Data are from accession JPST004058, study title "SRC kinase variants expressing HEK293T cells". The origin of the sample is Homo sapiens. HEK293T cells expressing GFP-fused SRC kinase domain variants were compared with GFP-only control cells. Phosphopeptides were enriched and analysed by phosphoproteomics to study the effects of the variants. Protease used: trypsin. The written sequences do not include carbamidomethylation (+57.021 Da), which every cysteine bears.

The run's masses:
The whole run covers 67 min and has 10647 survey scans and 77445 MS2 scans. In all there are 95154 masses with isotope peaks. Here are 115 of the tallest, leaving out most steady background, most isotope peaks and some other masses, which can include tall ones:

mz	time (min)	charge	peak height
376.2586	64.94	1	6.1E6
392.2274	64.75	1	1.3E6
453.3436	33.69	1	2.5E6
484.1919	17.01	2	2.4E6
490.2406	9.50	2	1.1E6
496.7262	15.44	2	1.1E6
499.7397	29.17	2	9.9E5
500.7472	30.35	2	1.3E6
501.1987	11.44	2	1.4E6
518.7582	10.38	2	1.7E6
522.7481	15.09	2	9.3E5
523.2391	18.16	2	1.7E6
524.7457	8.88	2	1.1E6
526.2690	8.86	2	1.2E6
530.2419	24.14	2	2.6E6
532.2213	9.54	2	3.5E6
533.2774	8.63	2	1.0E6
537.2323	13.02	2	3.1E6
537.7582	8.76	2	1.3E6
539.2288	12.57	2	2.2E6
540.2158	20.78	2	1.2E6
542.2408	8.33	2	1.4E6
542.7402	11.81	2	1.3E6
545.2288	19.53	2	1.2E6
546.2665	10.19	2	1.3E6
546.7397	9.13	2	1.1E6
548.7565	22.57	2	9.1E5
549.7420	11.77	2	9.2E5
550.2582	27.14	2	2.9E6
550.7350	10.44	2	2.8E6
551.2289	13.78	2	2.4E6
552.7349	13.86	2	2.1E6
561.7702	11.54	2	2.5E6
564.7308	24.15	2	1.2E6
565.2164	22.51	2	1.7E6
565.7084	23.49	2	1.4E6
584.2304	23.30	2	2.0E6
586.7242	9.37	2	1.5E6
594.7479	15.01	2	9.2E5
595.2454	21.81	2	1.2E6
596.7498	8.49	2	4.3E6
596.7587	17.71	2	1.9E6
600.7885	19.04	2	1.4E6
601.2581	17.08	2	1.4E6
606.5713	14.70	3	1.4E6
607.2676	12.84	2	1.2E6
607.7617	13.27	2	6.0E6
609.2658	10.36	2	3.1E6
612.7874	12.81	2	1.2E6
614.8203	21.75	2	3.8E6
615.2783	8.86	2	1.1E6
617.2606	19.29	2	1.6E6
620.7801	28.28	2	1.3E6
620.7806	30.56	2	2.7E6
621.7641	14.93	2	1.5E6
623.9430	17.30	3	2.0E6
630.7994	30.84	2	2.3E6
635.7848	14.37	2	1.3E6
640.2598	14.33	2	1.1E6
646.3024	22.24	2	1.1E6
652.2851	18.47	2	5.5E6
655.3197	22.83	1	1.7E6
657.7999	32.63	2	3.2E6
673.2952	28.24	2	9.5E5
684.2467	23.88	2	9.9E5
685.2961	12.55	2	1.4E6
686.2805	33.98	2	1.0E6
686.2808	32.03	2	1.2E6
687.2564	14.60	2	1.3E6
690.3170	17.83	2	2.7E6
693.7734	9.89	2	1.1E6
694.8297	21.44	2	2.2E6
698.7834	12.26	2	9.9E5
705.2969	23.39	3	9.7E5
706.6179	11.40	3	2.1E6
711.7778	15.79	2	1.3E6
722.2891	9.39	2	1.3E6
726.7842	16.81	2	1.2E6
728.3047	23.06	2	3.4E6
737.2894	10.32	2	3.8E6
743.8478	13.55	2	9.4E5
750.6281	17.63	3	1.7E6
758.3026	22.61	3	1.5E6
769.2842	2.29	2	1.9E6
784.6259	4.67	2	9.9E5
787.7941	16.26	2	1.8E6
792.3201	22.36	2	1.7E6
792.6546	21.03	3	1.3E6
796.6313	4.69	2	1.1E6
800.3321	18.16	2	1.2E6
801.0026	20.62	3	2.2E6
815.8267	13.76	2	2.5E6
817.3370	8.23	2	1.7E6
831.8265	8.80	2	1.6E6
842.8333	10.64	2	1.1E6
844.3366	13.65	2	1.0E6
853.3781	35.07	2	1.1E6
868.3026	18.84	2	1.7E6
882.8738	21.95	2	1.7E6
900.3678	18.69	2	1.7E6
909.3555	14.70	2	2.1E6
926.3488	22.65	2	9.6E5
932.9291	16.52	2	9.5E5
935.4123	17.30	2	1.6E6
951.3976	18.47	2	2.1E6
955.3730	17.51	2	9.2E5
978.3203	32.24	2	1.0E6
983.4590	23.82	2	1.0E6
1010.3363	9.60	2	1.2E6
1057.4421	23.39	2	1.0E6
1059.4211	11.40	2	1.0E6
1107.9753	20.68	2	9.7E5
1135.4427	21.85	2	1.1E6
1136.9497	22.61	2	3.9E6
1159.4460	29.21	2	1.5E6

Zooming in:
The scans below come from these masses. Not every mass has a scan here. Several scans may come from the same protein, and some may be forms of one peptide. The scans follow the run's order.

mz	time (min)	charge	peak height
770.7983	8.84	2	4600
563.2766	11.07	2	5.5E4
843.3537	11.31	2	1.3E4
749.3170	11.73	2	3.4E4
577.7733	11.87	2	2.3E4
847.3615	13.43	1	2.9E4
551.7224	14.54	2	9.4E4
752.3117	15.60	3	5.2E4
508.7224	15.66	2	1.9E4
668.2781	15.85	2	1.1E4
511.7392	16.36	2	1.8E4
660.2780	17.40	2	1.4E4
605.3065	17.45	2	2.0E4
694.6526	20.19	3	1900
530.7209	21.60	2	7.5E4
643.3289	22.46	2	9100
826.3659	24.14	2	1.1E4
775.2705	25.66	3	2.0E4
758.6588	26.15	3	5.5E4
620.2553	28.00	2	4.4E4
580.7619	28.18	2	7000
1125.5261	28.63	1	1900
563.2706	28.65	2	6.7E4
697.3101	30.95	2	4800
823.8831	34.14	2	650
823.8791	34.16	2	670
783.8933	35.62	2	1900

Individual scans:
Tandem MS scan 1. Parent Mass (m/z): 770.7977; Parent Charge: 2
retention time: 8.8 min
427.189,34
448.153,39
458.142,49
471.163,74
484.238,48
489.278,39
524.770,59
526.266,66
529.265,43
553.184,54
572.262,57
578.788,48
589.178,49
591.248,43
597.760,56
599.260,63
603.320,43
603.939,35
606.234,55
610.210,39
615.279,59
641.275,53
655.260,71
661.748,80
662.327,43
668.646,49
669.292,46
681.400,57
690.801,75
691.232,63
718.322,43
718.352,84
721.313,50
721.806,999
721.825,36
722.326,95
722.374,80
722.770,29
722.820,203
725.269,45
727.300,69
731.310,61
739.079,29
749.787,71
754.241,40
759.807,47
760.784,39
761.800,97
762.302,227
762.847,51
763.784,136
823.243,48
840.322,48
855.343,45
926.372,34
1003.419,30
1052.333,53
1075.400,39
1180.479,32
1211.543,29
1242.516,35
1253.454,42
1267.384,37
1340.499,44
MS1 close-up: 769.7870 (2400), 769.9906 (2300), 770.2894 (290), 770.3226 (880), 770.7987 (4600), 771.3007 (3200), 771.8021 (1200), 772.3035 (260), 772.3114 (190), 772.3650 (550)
Identified fragments: b4 (448.153), y4 (489.278), y5 (603.320), y11^2 (655.260), y6 (718.352), prec-H3PO4^2 (721.806), b7-H3PO4 (725.269), prec-H2O^2 (761.800), b7 (823.243), b9 (1052.333), y10 (1180.479), y11-H3PO4 (1211.543), b11 (1267.384)
Proposed peptide: ACESAS[Phospho]HDNQSVR [strong, 95%] or ACES[Phospho]ASHDNQSVR [very weak, 5%]

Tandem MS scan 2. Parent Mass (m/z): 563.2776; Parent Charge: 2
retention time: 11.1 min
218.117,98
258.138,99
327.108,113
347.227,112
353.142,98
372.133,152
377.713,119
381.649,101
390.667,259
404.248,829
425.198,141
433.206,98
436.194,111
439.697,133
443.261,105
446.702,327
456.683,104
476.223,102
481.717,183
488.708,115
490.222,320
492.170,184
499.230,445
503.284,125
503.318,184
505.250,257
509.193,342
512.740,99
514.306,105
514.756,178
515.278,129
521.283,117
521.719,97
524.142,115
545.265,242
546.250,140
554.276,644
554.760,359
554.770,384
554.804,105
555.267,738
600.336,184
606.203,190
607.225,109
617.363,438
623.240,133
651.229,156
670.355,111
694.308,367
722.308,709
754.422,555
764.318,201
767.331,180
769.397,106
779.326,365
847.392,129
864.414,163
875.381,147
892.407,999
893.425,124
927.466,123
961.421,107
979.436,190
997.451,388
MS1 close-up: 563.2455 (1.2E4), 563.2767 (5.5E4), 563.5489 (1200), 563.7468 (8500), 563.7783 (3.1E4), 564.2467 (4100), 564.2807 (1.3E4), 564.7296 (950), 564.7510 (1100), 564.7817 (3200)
Identified fragments: y3 (347.227), b5-NH3^2 (353.142), b2 (372.133), y7^2 (377.713), b6-NH3^2 (381.649), y4 (404.248), b7^2 (446.702), b8-NH3^2 (481.717), b8^2 (490.222), b3-NH3 (492.170), y8^2 (499.230), y5 (503.318), b3 (509.193), prec-H2O^2 (554.276), prec-NH3^2 (554.760), y6-NH3 (600.336), b4-NH3 (606.203), y6 (617.363), b4 (623.240), a5 (694.308), b5 (722.308), y7 (754.422), b6 (779.326), a7 (864.414), b7-NH3 (875.381), b7 (892.407), b8-H2O (961.421), b8 (979.436), y8 (997.451)
Proposed peptide: KY[Phospho]HNVGLSK [very strong, 99%]

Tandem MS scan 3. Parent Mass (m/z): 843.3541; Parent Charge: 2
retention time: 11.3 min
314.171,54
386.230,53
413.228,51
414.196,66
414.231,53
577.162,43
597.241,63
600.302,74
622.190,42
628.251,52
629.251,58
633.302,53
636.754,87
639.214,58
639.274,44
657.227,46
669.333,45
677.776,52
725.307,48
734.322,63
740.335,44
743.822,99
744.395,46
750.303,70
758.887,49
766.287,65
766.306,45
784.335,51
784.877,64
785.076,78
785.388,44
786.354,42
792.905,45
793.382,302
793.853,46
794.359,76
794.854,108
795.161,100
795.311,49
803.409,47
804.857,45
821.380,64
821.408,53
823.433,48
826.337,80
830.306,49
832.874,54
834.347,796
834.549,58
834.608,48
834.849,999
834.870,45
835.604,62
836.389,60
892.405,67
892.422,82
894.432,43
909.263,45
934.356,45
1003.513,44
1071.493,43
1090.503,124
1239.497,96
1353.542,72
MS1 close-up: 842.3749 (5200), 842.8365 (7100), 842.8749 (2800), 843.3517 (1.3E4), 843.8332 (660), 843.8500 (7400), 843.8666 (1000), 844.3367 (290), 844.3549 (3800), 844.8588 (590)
Identified fragments: b4 (414.196), y11-NH3^2 (628.251), y6 (633.302), y11^2 (636.754), b5-H2O (639.214), b5 (657.227), y12-NH3^2 (677.776), prec-H3PO4^2 (794.359), y8 (821.380), prec-H2O^2 (834.347), prec-NH3^2 (834.849), y9 (892.405), b8-H2O (934.356), y12-H2O (1353.542)
Proposed peptide: EANVY[Phospho]HASTANGESR [strong, 90%]

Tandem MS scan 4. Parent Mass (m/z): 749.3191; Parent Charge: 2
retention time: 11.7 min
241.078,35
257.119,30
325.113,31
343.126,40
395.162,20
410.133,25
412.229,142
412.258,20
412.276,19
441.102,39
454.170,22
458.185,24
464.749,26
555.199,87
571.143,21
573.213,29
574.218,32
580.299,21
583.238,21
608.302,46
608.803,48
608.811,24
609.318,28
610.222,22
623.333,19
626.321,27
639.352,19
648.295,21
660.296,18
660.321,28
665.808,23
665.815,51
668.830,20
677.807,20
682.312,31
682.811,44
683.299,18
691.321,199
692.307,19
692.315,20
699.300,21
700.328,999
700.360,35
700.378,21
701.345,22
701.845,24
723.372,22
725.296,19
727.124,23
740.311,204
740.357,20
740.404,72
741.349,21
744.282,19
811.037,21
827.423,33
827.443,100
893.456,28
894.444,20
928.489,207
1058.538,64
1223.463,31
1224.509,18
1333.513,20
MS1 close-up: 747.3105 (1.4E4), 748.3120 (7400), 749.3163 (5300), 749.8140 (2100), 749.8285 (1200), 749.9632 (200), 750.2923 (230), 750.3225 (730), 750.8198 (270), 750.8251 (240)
Identified fragments: b4-H3PO4 (343.126), y3 (412.229), b4 (441.102), y8^2 (464.749), b6-H3PO4 (573.213), y11^2 (608.302), y11^2 13C (608.803), y5 (639.352), y12^2 (665.815), prec-H3PO4^2 (700.328), y6-NH3 (723.372), prec-H2O^2 (740.311), y6 (740.404), y7 (827.443), y8 (928.489), b11 (1223.463), b12-H2O (1333.513)
Proposed peptide: S[Phospho]DGTETSTNLHQK [very strong, 99%]

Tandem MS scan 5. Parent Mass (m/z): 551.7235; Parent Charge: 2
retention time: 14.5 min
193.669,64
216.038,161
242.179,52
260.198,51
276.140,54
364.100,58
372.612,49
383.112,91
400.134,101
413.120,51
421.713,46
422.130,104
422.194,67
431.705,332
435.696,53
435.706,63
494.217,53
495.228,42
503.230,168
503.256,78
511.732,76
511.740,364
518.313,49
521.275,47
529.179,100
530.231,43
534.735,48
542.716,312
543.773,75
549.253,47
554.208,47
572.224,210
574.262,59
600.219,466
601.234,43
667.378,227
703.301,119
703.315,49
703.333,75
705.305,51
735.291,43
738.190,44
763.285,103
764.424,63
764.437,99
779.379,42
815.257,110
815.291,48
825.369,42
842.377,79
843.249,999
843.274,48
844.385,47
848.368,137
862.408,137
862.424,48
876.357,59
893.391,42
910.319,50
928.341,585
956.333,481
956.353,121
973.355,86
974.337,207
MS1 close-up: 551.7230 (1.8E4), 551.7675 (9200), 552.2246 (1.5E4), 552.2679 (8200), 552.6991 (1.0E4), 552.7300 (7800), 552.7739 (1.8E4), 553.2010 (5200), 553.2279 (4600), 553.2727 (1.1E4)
Identified fragments: a1 (216.038), y2 (260.198), b2-NH3 (383.112), b2 (400.134), b5-H2O^2 (413.120), b5^2 (422.130), y3 (503.230), b3 (529.179), prec-H2O^2 (542.716), a4 (572.224), y4 (574.262), b4 (600.219), y5 (703.301), a5 (815.257), y6-NH3 (842.377), b5 (843.249), a6 (928.341), b6 (956.333)
Proposed peptide: Y[Phospho]REAY[Phospho]LK [very strong, 99%]

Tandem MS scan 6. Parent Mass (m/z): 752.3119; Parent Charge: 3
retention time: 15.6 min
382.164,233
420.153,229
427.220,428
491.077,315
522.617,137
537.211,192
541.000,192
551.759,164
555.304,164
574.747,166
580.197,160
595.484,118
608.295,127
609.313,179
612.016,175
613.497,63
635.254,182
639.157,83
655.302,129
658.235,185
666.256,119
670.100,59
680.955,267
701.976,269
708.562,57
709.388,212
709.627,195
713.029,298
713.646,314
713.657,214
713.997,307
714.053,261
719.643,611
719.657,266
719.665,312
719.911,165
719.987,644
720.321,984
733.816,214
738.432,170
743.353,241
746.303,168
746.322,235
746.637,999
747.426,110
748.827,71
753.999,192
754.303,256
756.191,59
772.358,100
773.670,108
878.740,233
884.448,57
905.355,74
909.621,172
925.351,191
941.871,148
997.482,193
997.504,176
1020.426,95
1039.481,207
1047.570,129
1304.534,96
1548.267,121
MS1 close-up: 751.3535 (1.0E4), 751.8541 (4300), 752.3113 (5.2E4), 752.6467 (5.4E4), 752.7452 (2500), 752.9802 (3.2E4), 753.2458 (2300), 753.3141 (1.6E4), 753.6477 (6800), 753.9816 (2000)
Identified fragments: y8^2 (427.220), y5 (555.304), y10^2 (574.747), b6 (655.302), prec-H3PO4^3 (719.657), prec-H3PO4^3 13C (719.987), prec-H3PO4^3 13C2 (720.321), prec-H2O^3 (746.303), prec-NH3^3 (746.637), b8-H2O (905.355), y9 (1020.426), b12-H3PO4 (1304.534)
Proposed peptide: ESLSTHTS[Phospho]PSQS[Phospho]PNSVHGSR [very weak, 35%] or ESLS[Phospho]THTSPSQS[Phospho]PNSVHGSR [very weak, 15%] or ES[Phospho]LSTHTSPSQS[Phospho]PNSVHGSR [very weak, 10%] or ESLSTHTSPS[Phospho]QS[Phospho]PNSVHGSR [very weak, 10%] or something unlisted [very weak, 30%]

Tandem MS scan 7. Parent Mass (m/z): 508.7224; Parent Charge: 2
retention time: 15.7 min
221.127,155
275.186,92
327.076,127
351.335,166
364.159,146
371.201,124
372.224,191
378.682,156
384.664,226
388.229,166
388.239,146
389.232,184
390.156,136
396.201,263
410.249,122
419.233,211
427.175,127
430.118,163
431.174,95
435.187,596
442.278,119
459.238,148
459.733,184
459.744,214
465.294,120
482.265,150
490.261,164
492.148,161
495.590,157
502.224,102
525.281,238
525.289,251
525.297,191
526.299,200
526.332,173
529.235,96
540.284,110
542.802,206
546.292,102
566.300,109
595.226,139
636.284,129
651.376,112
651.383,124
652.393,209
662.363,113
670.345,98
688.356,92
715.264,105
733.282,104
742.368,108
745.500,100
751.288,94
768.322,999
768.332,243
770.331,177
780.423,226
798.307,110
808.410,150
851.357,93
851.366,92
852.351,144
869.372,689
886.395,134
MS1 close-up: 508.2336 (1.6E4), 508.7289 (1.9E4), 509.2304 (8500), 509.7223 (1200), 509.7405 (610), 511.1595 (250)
Identified fragments: a2 (221.127), y3-NH3 (371.201), y5^2 (384.664), y3 (388.229), y6^2 (435.187), prec-H3PO4^2 (459.733), b3 (492.148), y4 (525.289), y5-NH3 (751.288), y5 (768.322), y6-H2O (851.357), y6-NH3 (852.351), y6 (869.372)
Proposed peptide: FTY[Phospho]HNVR [very strong, 99%]

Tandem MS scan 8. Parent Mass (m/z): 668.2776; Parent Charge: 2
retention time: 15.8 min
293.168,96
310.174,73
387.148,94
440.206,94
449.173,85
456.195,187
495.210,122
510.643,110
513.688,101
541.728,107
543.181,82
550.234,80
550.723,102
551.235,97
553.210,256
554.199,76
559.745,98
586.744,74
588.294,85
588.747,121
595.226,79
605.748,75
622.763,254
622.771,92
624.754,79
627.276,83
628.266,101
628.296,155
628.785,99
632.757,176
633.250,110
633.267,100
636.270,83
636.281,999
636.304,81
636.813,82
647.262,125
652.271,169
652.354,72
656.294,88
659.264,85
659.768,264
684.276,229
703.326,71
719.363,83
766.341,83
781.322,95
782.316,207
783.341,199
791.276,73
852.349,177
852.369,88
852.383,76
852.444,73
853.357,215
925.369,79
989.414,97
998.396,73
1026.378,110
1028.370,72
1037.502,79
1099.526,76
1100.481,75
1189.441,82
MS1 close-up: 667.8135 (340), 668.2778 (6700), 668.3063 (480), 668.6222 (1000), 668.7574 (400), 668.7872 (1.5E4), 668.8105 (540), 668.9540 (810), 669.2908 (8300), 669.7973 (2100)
Identified fragments: y2 (310.174), y7^2 (495.210), b8^2 (513.688), AEVY[Phospho] internal (543.181), y8-H2O^2 (550.234), y8-NH3^2 (550.723), y3 (553.210), b9^2 (595.226), y9^2 (632.757), prec-CH4SO^2 (636.281), y4 (652.271), prec-H2O^2 (659.264), prec-NH3^2 (659.768), b6 (684.276), y5 (781.322), b7 (783.341), y6 (852.349), y7 (989.414), b8 (1026.378), b9 (1189.441)
Proposed peptide: AM[Oxidation]QHAEVY[Phospho]YK [strong, 95%]

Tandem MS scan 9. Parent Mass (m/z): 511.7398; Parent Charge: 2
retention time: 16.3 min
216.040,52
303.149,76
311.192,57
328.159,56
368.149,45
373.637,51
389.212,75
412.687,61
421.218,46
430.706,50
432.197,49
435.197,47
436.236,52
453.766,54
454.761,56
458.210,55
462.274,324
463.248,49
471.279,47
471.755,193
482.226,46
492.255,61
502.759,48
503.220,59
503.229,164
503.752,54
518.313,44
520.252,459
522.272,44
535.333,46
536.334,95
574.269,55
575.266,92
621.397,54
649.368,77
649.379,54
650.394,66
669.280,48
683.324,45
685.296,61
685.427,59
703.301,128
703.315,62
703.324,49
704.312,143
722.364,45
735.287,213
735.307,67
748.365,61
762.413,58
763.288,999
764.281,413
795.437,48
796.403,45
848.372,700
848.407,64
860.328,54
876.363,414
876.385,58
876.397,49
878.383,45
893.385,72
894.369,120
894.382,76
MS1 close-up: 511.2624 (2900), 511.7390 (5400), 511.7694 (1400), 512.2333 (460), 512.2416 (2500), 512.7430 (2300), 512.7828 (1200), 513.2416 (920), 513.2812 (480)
Against scan 5, the neutral mass is about 79.97 Da lighter. The peaks in common include scan 5's y3, y4 and y5. Shifted by that mass: that scan's b4 to 520.252, b5 to 763.288, b6 to 876.363.
Identified fragments: b2-NH3 (303.149), b5-NH3^2 (373.637), a3 (421.218), a4 (492.255), y3 (503.229), b4 (520.252), y4 (574.269), y5-H2O (685.296), y5 (703.301), a5 (735.287), b5 (763.288), a6 (848.372), b6 (876.363)
Proposed peptide: YREAY[Phospho]LK [very strong, 99%]

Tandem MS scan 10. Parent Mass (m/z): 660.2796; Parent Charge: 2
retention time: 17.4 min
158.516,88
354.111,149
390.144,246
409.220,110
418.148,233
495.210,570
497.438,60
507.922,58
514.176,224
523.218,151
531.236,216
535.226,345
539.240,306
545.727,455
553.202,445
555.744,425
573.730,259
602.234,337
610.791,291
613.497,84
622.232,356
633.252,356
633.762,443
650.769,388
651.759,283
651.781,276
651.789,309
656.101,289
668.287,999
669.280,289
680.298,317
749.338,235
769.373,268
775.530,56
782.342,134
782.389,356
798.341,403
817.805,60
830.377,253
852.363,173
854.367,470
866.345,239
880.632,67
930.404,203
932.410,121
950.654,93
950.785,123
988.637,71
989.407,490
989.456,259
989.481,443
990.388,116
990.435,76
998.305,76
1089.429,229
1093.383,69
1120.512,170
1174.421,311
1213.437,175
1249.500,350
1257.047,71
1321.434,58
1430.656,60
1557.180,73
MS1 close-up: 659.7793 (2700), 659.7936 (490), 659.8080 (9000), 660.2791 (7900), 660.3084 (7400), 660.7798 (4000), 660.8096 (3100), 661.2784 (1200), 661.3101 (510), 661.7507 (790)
Against scan 8, this peptide measures about 16.00 Da lighter. Recurring here: that scan's y3, y6, y7 and y7^2. Shifted by that mass: scan 8's b6 to 668.287.
Identified fragments: y2 (390.144), y7^2 (495.210), b5 (539.240), y3 (553.202), prec-NH3^2 (651.759), b6 (668.287), b7-H2O (749.338), y6 (852.363), b8 (930.404), y7 (989.407)
Proposed peptide: AMQHAEVYY[Phospho]K [very strong, 99%]

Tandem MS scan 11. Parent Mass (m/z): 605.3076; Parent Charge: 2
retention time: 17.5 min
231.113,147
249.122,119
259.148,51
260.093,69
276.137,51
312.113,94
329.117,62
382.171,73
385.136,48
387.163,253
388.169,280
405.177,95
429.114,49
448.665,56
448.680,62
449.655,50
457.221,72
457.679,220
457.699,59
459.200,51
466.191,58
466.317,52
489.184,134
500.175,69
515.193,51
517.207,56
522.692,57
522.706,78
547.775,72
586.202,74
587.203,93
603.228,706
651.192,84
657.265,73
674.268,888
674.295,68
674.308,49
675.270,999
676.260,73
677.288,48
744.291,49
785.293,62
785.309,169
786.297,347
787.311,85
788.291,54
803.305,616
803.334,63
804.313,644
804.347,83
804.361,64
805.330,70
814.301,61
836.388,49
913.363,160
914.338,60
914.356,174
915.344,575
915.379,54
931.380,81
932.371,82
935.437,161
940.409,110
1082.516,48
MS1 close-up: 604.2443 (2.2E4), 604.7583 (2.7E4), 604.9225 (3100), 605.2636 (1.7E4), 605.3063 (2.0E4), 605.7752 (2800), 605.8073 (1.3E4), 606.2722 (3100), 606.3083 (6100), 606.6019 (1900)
Identified fragments: b4 (466.317), y5 (744.291), b7 (935.437), y7 (940.409)
Proposed peptide: IRPVPEY[Phospho]QK [strong, 90%]

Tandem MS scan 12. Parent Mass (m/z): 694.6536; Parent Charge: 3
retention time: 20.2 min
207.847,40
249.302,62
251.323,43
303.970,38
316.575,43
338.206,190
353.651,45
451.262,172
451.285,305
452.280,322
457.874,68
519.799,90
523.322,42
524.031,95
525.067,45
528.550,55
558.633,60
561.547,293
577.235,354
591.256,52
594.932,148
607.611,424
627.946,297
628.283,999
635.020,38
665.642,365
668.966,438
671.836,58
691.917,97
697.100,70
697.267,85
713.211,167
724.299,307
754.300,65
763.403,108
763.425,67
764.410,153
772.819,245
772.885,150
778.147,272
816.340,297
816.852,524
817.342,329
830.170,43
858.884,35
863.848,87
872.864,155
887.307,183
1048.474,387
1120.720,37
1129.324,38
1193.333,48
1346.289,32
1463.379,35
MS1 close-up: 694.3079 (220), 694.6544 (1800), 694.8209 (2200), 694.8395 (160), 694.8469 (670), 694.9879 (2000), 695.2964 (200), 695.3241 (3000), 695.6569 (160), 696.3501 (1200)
Identified fragments: b4 (451.262), y15^3 (627.946), y11^2 (724.299), b7 (763.403), y12^2 (772.819), y13^2 (816.340), y5 (817.342), y14^2 (872.864)
Proposed peptide: SLHLSPQEQSASY[Phospho]QDRR [strong, 85%] or something unlisted [very weak, 15%]

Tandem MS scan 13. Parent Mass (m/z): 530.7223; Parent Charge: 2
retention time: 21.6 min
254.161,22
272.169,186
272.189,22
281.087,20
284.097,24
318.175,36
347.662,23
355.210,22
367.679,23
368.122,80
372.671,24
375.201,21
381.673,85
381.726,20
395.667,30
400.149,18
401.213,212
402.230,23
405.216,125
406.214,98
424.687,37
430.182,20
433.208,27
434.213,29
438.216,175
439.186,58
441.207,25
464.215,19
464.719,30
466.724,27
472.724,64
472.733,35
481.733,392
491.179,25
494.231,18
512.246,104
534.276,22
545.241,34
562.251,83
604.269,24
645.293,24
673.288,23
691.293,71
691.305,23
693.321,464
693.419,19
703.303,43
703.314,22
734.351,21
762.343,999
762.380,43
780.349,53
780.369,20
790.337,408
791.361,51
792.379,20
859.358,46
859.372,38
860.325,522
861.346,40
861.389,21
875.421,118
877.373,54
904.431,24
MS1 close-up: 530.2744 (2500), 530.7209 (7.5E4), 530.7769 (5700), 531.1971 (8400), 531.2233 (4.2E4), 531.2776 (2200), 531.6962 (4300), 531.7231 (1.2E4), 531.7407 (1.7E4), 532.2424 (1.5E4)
Identified fragments: y2-H2O (254.161), y2 (272.169), b3 (368.122), y6-H3PO4^2 (381.673), y3 (401.213), b4-H3PO4 (433.208), y7-H3PO4^2 (438.216), prec-H3PO4^2 (481.733), y4-H2O (512.246), b5-H3PO4 (562.251), b6-H3PO4 (691.293), y5 (693.321), y6-H3PO4 (762.343), y6 (860.325), y7-H3PO4 (875.421)
Proposed peptide: SLS[Phospho]YEEPR [very strong, 99%]

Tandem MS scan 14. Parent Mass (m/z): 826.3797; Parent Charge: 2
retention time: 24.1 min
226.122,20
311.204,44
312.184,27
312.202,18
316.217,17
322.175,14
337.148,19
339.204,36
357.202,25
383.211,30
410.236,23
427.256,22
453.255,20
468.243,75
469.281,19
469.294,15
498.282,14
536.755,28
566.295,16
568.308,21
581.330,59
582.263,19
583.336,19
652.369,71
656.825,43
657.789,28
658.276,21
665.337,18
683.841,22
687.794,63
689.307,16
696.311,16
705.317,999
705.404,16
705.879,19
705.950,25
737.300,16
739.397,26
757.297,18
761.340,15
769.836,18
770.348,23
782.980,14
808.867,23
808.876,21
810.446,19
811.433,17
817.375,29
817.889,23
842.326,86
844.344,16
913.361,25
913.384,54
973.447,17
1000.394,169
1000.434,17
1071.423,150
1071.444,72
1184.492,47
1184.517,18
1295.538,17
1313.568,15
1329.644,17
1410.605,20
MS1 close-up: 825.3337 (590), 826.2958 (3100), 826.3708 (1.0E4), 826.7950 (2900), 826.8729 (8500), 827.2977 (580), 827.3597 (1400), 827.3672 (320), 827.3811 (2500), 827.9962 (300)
Identified fragments: PQ internal (226.122), b3-H2O (322.175), PQI internal (339.204), y3 (383.211), b4 (468.243), PQIASA internal (568.308), b5 (581.330), b6 (652.369), y12-H2O^2 (696.311), y12^2 (705.317), b7 (739.397), y13^2 (769.836), b8 (810.446), prec-H2O^2 (817.375), y6 (842.326), y7 (913.361), y8 (1000.394), y9 (1071.423), y10 (1184.517), y11-NH3 (1295.538)
Proposed peptide: LEPQIASASEY[Phospho]AHR [strong, 95%]

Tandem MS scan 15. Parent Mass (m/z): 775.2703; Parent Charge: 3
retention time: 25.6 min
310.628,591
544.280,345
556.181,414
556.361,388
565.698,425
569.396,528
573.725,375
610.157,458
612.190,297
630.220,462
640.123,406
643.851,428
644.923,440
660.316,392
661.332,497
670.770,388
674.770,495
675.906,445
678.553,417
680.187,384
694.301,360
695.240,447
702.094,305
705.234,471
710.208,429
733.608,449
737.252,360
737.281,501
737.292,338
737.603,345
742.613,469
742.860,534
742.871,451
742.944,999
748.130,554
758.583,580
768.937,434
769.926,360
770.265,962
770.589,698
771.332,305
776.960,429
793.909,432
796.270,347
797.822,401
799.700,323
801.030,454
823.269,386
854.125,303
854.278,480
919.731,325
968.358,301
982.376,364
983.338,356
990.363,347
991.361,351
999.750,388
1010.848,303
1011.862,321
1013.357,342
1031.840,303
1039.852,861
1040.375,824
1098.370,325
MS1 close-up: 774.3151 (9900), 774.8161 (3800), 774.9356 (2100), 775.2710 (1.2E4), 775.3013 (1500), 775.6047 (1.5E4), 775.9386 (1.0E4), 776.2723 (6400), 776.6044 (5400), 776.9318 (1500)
Identified fragments: no assignments
Proposed peptide: no reliable match

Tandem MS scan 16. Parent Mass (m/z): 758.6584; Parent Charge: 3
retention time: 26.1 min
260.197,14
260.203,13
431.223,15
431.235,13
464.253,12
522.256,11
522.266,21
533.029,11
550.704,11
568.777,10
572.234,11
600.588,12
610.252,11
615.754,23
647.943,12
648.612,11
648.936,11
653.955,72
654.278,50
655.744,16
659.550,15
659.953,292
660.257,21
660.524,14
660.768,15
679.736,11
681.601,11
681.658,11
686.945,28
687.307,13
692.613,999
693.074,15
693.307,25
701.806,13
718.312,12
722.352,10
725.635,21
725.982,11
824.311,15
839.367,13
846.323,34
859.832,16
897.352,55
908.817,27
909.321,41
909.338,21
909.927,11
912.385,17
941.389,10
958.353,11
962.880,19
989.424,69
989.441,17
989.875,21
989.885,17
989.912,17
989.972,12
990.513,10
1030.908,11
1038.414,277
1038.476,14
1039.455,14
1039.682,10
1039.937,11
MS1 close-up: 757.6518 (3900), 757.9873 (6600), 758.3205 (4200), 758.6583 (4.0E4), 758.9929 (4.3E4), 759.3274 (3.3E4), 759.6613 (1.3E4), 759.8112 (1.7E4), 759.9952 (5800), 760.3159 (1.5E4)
Identified fragments: y2 (260.197), y7^2 (431.223), b5-NH3 (464.253), y9^2 (572.234), y10^2 (615.754), y17^3 (660.257), y18^3 (692.613), y19^3 (725.635), y15^2 (897.352), y16-H3PO4^2 (912.385), y18-H3PO4^2 (989.424), y17^2 (989.885), y18^2 (1038.414)
Proposed peptide: VVPGQFDDADSS[Phospho]DSENRDLK [weak, 55%] or VVPGQFDDADS[Phospho]SDSENRDLK [very weak, 20%] or VVPGQFDDADSSDS[Phospho]ENRDLK [very weak, 10%]

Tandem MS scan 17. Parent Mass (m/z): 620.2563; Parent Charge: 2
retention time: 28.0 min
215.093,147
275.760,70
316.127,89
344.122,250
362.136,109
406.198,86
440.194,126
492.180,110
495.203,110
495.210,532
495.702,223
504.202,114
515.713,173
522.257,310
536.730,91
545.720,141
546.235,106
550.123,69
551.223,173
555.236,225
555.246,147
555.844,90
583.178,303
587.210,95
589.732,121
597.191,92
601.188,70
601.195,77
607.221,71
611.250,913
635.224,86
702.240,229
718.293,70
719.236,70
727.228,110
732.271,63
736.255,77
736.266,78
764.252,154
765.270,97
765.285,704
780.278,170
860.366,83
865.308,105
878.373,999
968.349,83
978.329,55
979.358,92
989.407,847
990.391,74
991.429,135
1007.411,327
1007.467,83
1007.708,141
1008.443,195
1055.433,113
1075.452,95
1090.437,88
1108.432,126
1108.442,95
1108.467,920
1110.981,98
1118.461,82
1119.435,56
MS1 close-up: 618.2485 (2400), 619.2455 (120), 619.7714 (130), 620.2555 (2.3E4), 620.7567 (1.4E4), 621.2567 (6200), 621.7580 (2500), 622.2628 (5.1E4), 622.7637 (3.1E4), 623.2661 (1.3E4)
Identified fragments: b3-H2O (344.122), b3 (362.136), y7-H2O^2 (495.203), y7-NH3^2 (495.702), y7^2 (504.202), y4 (522.257), y8-H2O^2 (545.720), TELY[Phospho] internal (587.210), ELY[Phospho]D internal (601.188), prec-H2O^2 (611.250), y5 (765.285), y6-H2O (860.366), y6 (878.373), b7-H2O (978.329), y7-H2O (989.407), y7-NH3 (990.391), y7 (1007.411), y8-H2O (1090.437), y8 (1108.467)
Proposed peptide: MTELY[Phospho]DYPK [strong, 90%] or MTELYDY[Phospho]PK [very weak, 10%]

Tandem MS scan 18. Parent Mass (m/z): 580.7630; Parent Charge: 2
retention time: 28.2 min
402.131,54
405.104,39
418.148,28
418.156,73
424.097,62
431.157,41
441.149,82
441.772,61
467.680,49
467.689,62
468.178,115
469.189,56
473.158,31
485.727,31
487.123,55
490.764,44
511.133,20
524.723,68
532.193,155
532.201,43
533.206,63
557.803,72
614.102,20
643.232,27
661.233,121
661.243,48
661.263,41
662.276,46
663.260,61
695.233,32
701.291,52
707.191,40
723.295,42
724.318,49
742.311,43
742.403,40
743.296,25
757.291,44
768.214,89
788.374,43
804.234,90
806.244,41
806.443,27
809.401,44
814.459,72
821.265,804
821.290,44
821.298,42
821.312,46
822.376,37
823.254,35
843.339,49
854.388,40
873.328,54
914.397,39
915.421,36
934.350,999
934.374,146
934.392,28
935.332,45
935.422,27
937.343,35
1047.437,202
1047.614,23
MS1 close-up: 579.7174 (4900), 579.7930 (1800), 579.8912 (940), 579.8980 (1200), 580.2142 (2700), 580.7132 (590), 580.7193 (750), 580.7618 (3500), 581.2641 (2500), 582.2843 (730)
Identified fragments: y5-H2O^2 (402.131), y2 (418.148), y6^2 (467.680), ENY[Phospho] internal (487.123), y3 (532.193), y4-H2O (643.232), y4 (661.233), y5-NH3 (804.234), y5 (821.265), y6 (934.350), y7 (1047.437)
Proposed peptide: ILLCENY[Phospho]R [very strong, 99%]

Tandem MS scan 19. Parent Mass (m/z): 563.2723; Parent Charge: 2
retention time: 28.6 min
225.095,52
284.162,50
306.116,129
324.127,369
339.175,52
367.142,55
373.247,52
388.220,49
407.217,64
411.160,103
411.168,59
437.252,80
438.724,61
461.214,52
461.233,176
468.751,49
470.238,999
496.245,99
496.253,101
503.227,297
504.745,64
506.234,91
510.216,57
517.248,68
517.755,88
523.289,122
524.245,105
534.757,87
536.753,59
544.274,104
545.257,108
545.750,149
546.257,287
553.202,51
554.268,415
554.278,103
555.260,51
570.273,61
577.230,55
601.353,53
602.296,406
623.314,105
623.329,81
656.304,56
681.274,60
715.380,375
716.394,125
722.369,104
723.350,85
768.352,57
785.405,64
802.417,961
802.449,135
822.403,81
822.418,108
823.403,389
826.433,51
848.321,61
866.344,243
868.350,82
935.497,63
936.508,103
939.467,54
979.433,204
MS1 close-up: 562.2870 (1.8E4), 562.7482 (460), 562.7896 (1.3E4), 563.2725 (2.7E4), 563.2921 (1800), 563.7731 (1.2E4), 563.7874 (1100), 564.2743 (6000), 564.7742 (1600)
Identified fragments: b3-H2O (306.116), b3 (324.127), b4 (411.160), HSIV internal (437.252), y7-H2O^2 (461.233), y7^2 (470.238), a5 (496.253), y3 (503.227), b5-H2O (506.234), b5 (524.245), y8^2 (534.757), prec-H2O^2 (554.268), y4 (602.296), b6 (623.314), y5 (715.380), y6 (802.417), b7-H2O (848.321), b7 (866.344), y7 (939.467), b8 (979.433)
Proposed peptide: GEHSIVY[Phospho]LK [very strong, 99%]

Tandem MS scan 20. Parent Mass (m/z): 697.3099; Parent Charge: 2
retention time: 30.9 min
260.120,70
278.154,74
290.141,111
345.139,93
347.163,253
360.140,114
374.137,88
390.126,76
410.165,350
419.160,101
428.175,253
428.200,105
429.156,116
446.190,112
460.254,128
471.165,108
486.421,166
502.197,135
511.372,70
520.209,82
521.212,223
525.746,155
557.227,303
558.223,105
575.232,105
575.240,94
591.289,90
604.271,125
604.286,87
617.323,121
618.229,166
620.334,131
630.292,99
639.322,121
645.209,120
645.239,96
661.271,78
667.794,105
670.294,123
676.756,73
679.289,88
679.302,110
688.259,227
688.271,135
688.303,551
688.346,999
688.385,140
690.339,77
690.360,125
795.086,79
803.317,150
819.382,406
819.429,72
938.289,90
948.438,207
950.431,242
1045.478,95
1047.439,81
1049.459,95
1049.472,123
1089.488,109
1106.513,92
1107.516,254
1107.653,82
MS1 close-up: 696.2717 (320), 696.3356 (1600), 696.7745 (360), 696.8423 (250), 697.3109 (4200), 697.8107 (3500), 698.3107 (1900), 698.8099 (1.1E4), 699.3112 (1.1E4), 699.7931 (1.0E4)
Identified fragments: a3 (260.120), y2 (290.141), b4 (345.139), y3 (347.163), MPM internal (360.140), GTEM internal (419.160), b5-H2O (428.175), b5 (446.190), y4 (460.254), b6-H2O (557.227), b6 (575.232), y5 (591.289), y11^2 (604.271), b7-H2O (688.259), prec-H2O^2 (688.303), y6 (688.346), b8 (803.317), y7 (819.382), y8 (948.438), b10 (1047.439), y9 (1049.472), y10-NH3 (1089.488), y10 (1106.513)
Proposed peptide: EGTGTEMPMIGDR [very strong, 99%]

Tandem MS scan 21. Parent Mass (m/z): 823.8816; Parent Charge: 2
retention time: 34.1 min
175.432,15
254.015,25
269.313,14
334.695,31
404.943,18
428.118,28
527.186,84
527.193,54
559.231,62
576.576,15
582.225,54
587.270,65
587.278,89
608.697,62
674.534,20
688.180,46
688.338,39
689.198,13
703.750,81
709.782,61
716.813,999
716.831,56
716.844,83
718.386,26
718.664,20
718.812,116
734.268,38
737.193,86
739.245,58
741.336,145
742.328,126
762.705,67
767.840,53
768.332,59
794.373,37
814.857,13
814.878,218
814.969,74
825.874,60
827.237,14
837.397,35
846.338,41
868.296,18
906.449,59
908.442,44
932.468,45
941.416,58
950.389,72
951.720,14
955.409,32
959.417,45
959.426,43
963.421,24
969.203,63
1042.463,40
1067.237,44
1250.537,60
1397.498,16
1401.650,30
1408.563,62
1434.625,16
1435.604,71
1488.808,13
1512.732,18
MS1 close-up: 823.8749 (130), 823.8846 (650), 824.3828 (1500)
Identified fragments: PSY[Phospho]V internal (527.193), y5 (587.278), y6 (688.338), y12^2 (716.813), b6 (741.336), prec-H2O^2 (814.878), y8 (906.449), b8-H2O (941.416), b8 (959.426), b9-H2O (1042.463)
Proposed peptide: ITPSY[Phospho]VAFTPEGER [strong, 90%]

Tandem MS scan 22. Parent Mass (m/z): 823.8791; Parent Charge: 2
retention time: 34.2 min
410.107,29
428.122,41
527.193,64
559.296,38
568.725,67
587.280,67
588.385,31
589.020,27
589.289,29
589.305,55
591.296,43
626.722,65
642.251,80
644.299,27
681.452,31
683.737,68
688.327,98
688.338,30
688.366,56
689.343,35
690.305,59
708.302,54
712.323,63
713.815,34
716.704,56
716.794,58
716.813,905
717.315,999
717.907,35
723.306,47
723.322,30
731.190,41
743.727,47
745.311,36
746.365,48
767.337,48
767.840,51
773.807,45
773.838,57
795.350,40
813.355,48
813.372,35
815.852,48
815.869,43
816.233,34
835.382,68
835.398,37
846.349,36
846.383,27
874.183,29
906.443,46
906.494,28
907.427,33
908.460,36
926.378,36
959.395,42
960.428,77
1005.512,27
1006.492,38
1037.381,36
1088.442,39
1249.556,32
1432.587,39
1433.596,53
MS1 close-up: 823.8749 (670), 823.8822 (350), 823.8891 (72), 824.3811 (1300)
Same precursor as scan 21 and at about the same time. The peaks in common include scan 21's y5, y6, y8 and y12^2.
Identified fragments: PSY[Phospho] internal (428.122), PSY[Phospho]V internal (527.193), y5 (587.280), b5 (642.251), y6 (688.327), y12-NH3^2 (708.302), y12^2 (716.813), y12^2 13C (717.315), b6-H2O (723.306), y13^2 (767.337), y13^2 13C (767.840), y7 (835.398), y8 (906.443), y9 (1005.512)
Proposed peptide: ITPSY[Phospho]VAFTPEGER [very strong, 98%]

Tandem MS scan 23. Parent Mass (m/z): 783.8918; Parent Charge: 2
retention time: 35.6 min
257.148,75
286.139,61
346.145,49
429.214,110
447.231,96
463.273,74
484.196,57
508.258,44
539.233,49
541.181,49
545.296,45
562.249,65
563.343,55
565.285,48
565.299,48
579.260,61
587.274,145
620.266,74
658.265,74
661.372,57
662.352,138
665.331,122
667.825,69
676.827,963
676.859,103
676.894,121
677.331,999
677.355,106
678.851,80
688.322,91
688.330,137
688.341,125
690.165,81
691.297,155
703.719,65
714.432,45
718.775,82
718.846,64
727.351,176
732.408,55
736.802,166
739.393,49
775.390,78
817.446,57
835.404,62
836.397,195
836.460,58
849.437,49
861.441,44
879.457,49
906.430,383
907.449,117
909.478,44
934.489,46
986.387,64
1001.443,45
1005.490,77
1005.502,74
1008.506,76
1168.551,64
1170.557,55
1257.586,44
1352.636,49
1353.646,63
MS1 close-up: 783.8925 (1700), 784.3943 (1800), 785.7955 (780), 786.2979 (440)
Against scan 22, the neutral mass is about 79.97 Da lighter. The peaks in common include that scan's y5, y6, y7, y8 and y9. Shifted by that mass, divided by the ion's charge: scan 22's y12^2 to 676.827, y13^2 to 727.351.
Identified fragments: TPS internal (286.139), y5 (587.274), PSYVAF internal (665.331), y12-H2O^2 (667.825), y12^2 (676.827), y12^2 13C (677.331), y6 (688.322), y13-NH3^2 (718.846), y13^2 (727.351), prec-NH3^2 (775.390), y7 (835.404), b8-H2O (861.441), b8 (879.457), y8 (906.430), y9 (1005.502), y10 (1168.551), y12 (1352.636), y12 13C (1353.646)
Proposed peptide: ITPSYVAFTPEGER [very strong, 99%]

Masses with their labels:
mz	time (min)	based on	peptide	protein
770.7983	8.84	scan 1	ACESAS[Phospho]HDNQSVR (site uncertain)	TRMT10A
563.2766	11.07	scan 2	KY[Phospho]HNVGLSK	HNRNPD
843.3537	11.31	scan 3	EANVY[Phospho]HASTANGESR	RIOK1
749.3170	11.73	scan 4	S[Phospho]DGTETSTNLHQK	PREP
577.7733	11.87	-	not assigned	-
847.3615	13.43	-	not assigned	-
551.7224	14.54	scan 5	Y[Phospho]REAY[Phospho]LK	KRR1
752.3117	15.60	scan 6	ESLSTHTS[Phospho]PSQS[Phospho]PNSVHGSR (only a guess)	RBSN, if the peptide is right
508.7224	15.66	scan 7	FTY[Phospho]HNVR	SSH3
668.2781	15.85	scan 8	AM[Oxidation]QHAEVY[Phospho]YK	PBDC1
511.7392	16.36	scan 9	YREAY[Phospho]LK	KRR1
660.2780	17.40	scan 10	AMQHAEVYY[Phospho]K	PBDC1
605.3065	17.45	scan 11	IRPVPEY[Phospho]QK	AGPS
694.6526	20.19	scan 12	SLHLSPQEQSASY[Phospho]QDRR	DSN1
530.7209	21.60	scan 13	SLS[Phospho]YEEPR	DCP1B
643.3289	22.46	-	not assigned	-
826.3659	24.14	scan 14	LEPQIASASEY[Phospho]AHR	PLIN3
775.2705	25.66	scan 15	not assigned	-
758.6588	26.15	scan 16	VVPGQFDDADSS[Phospho]DSENRDLK (site uncertain)	RIOK1
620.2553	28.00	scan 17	MTELY[Phospho]DYPK (site uncertain)	PREP
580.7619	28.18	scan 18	ILLCENY[Phospho]R	HELZ
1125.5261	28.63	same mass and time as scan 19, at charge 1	GEHSIVY[Phospho]LK	FKBP4
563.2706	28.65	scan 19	GEHSIVY[Phospho]LK	FKBP4
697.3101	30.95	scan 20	EGTGTEMPMIGDR	FKBP4
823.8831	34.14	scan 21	ITPSY[Phospho]VAFTPEGER	HSPA5
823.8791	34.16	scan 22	ITPSY[Phospho]VAFTPEGER	HSPA5
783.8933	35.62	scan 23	ITPSYVAFTPEGER	HSPA5

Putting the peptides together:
- Scans 3 and 16: 2 peptides of Serine/threonine-protein kinase RIO1 (RIOK1, Q9BRS2). These scans cover residues 11-30 and 191-205 of its 568 residues.
- Scans 4 and 17: 2 peptides of Prolyl endopeptidase (PREP, P48147). These scans cover residues 67-75 and 197-209 of its 710 residues.
- Scans 19 and 20: 2 peptides of Peptidyl-prolyl cis-trans isomerase FKBP4 (FKBP4, Q02790). These scans cover residues 40-52 and 214-222 of its 459 residues.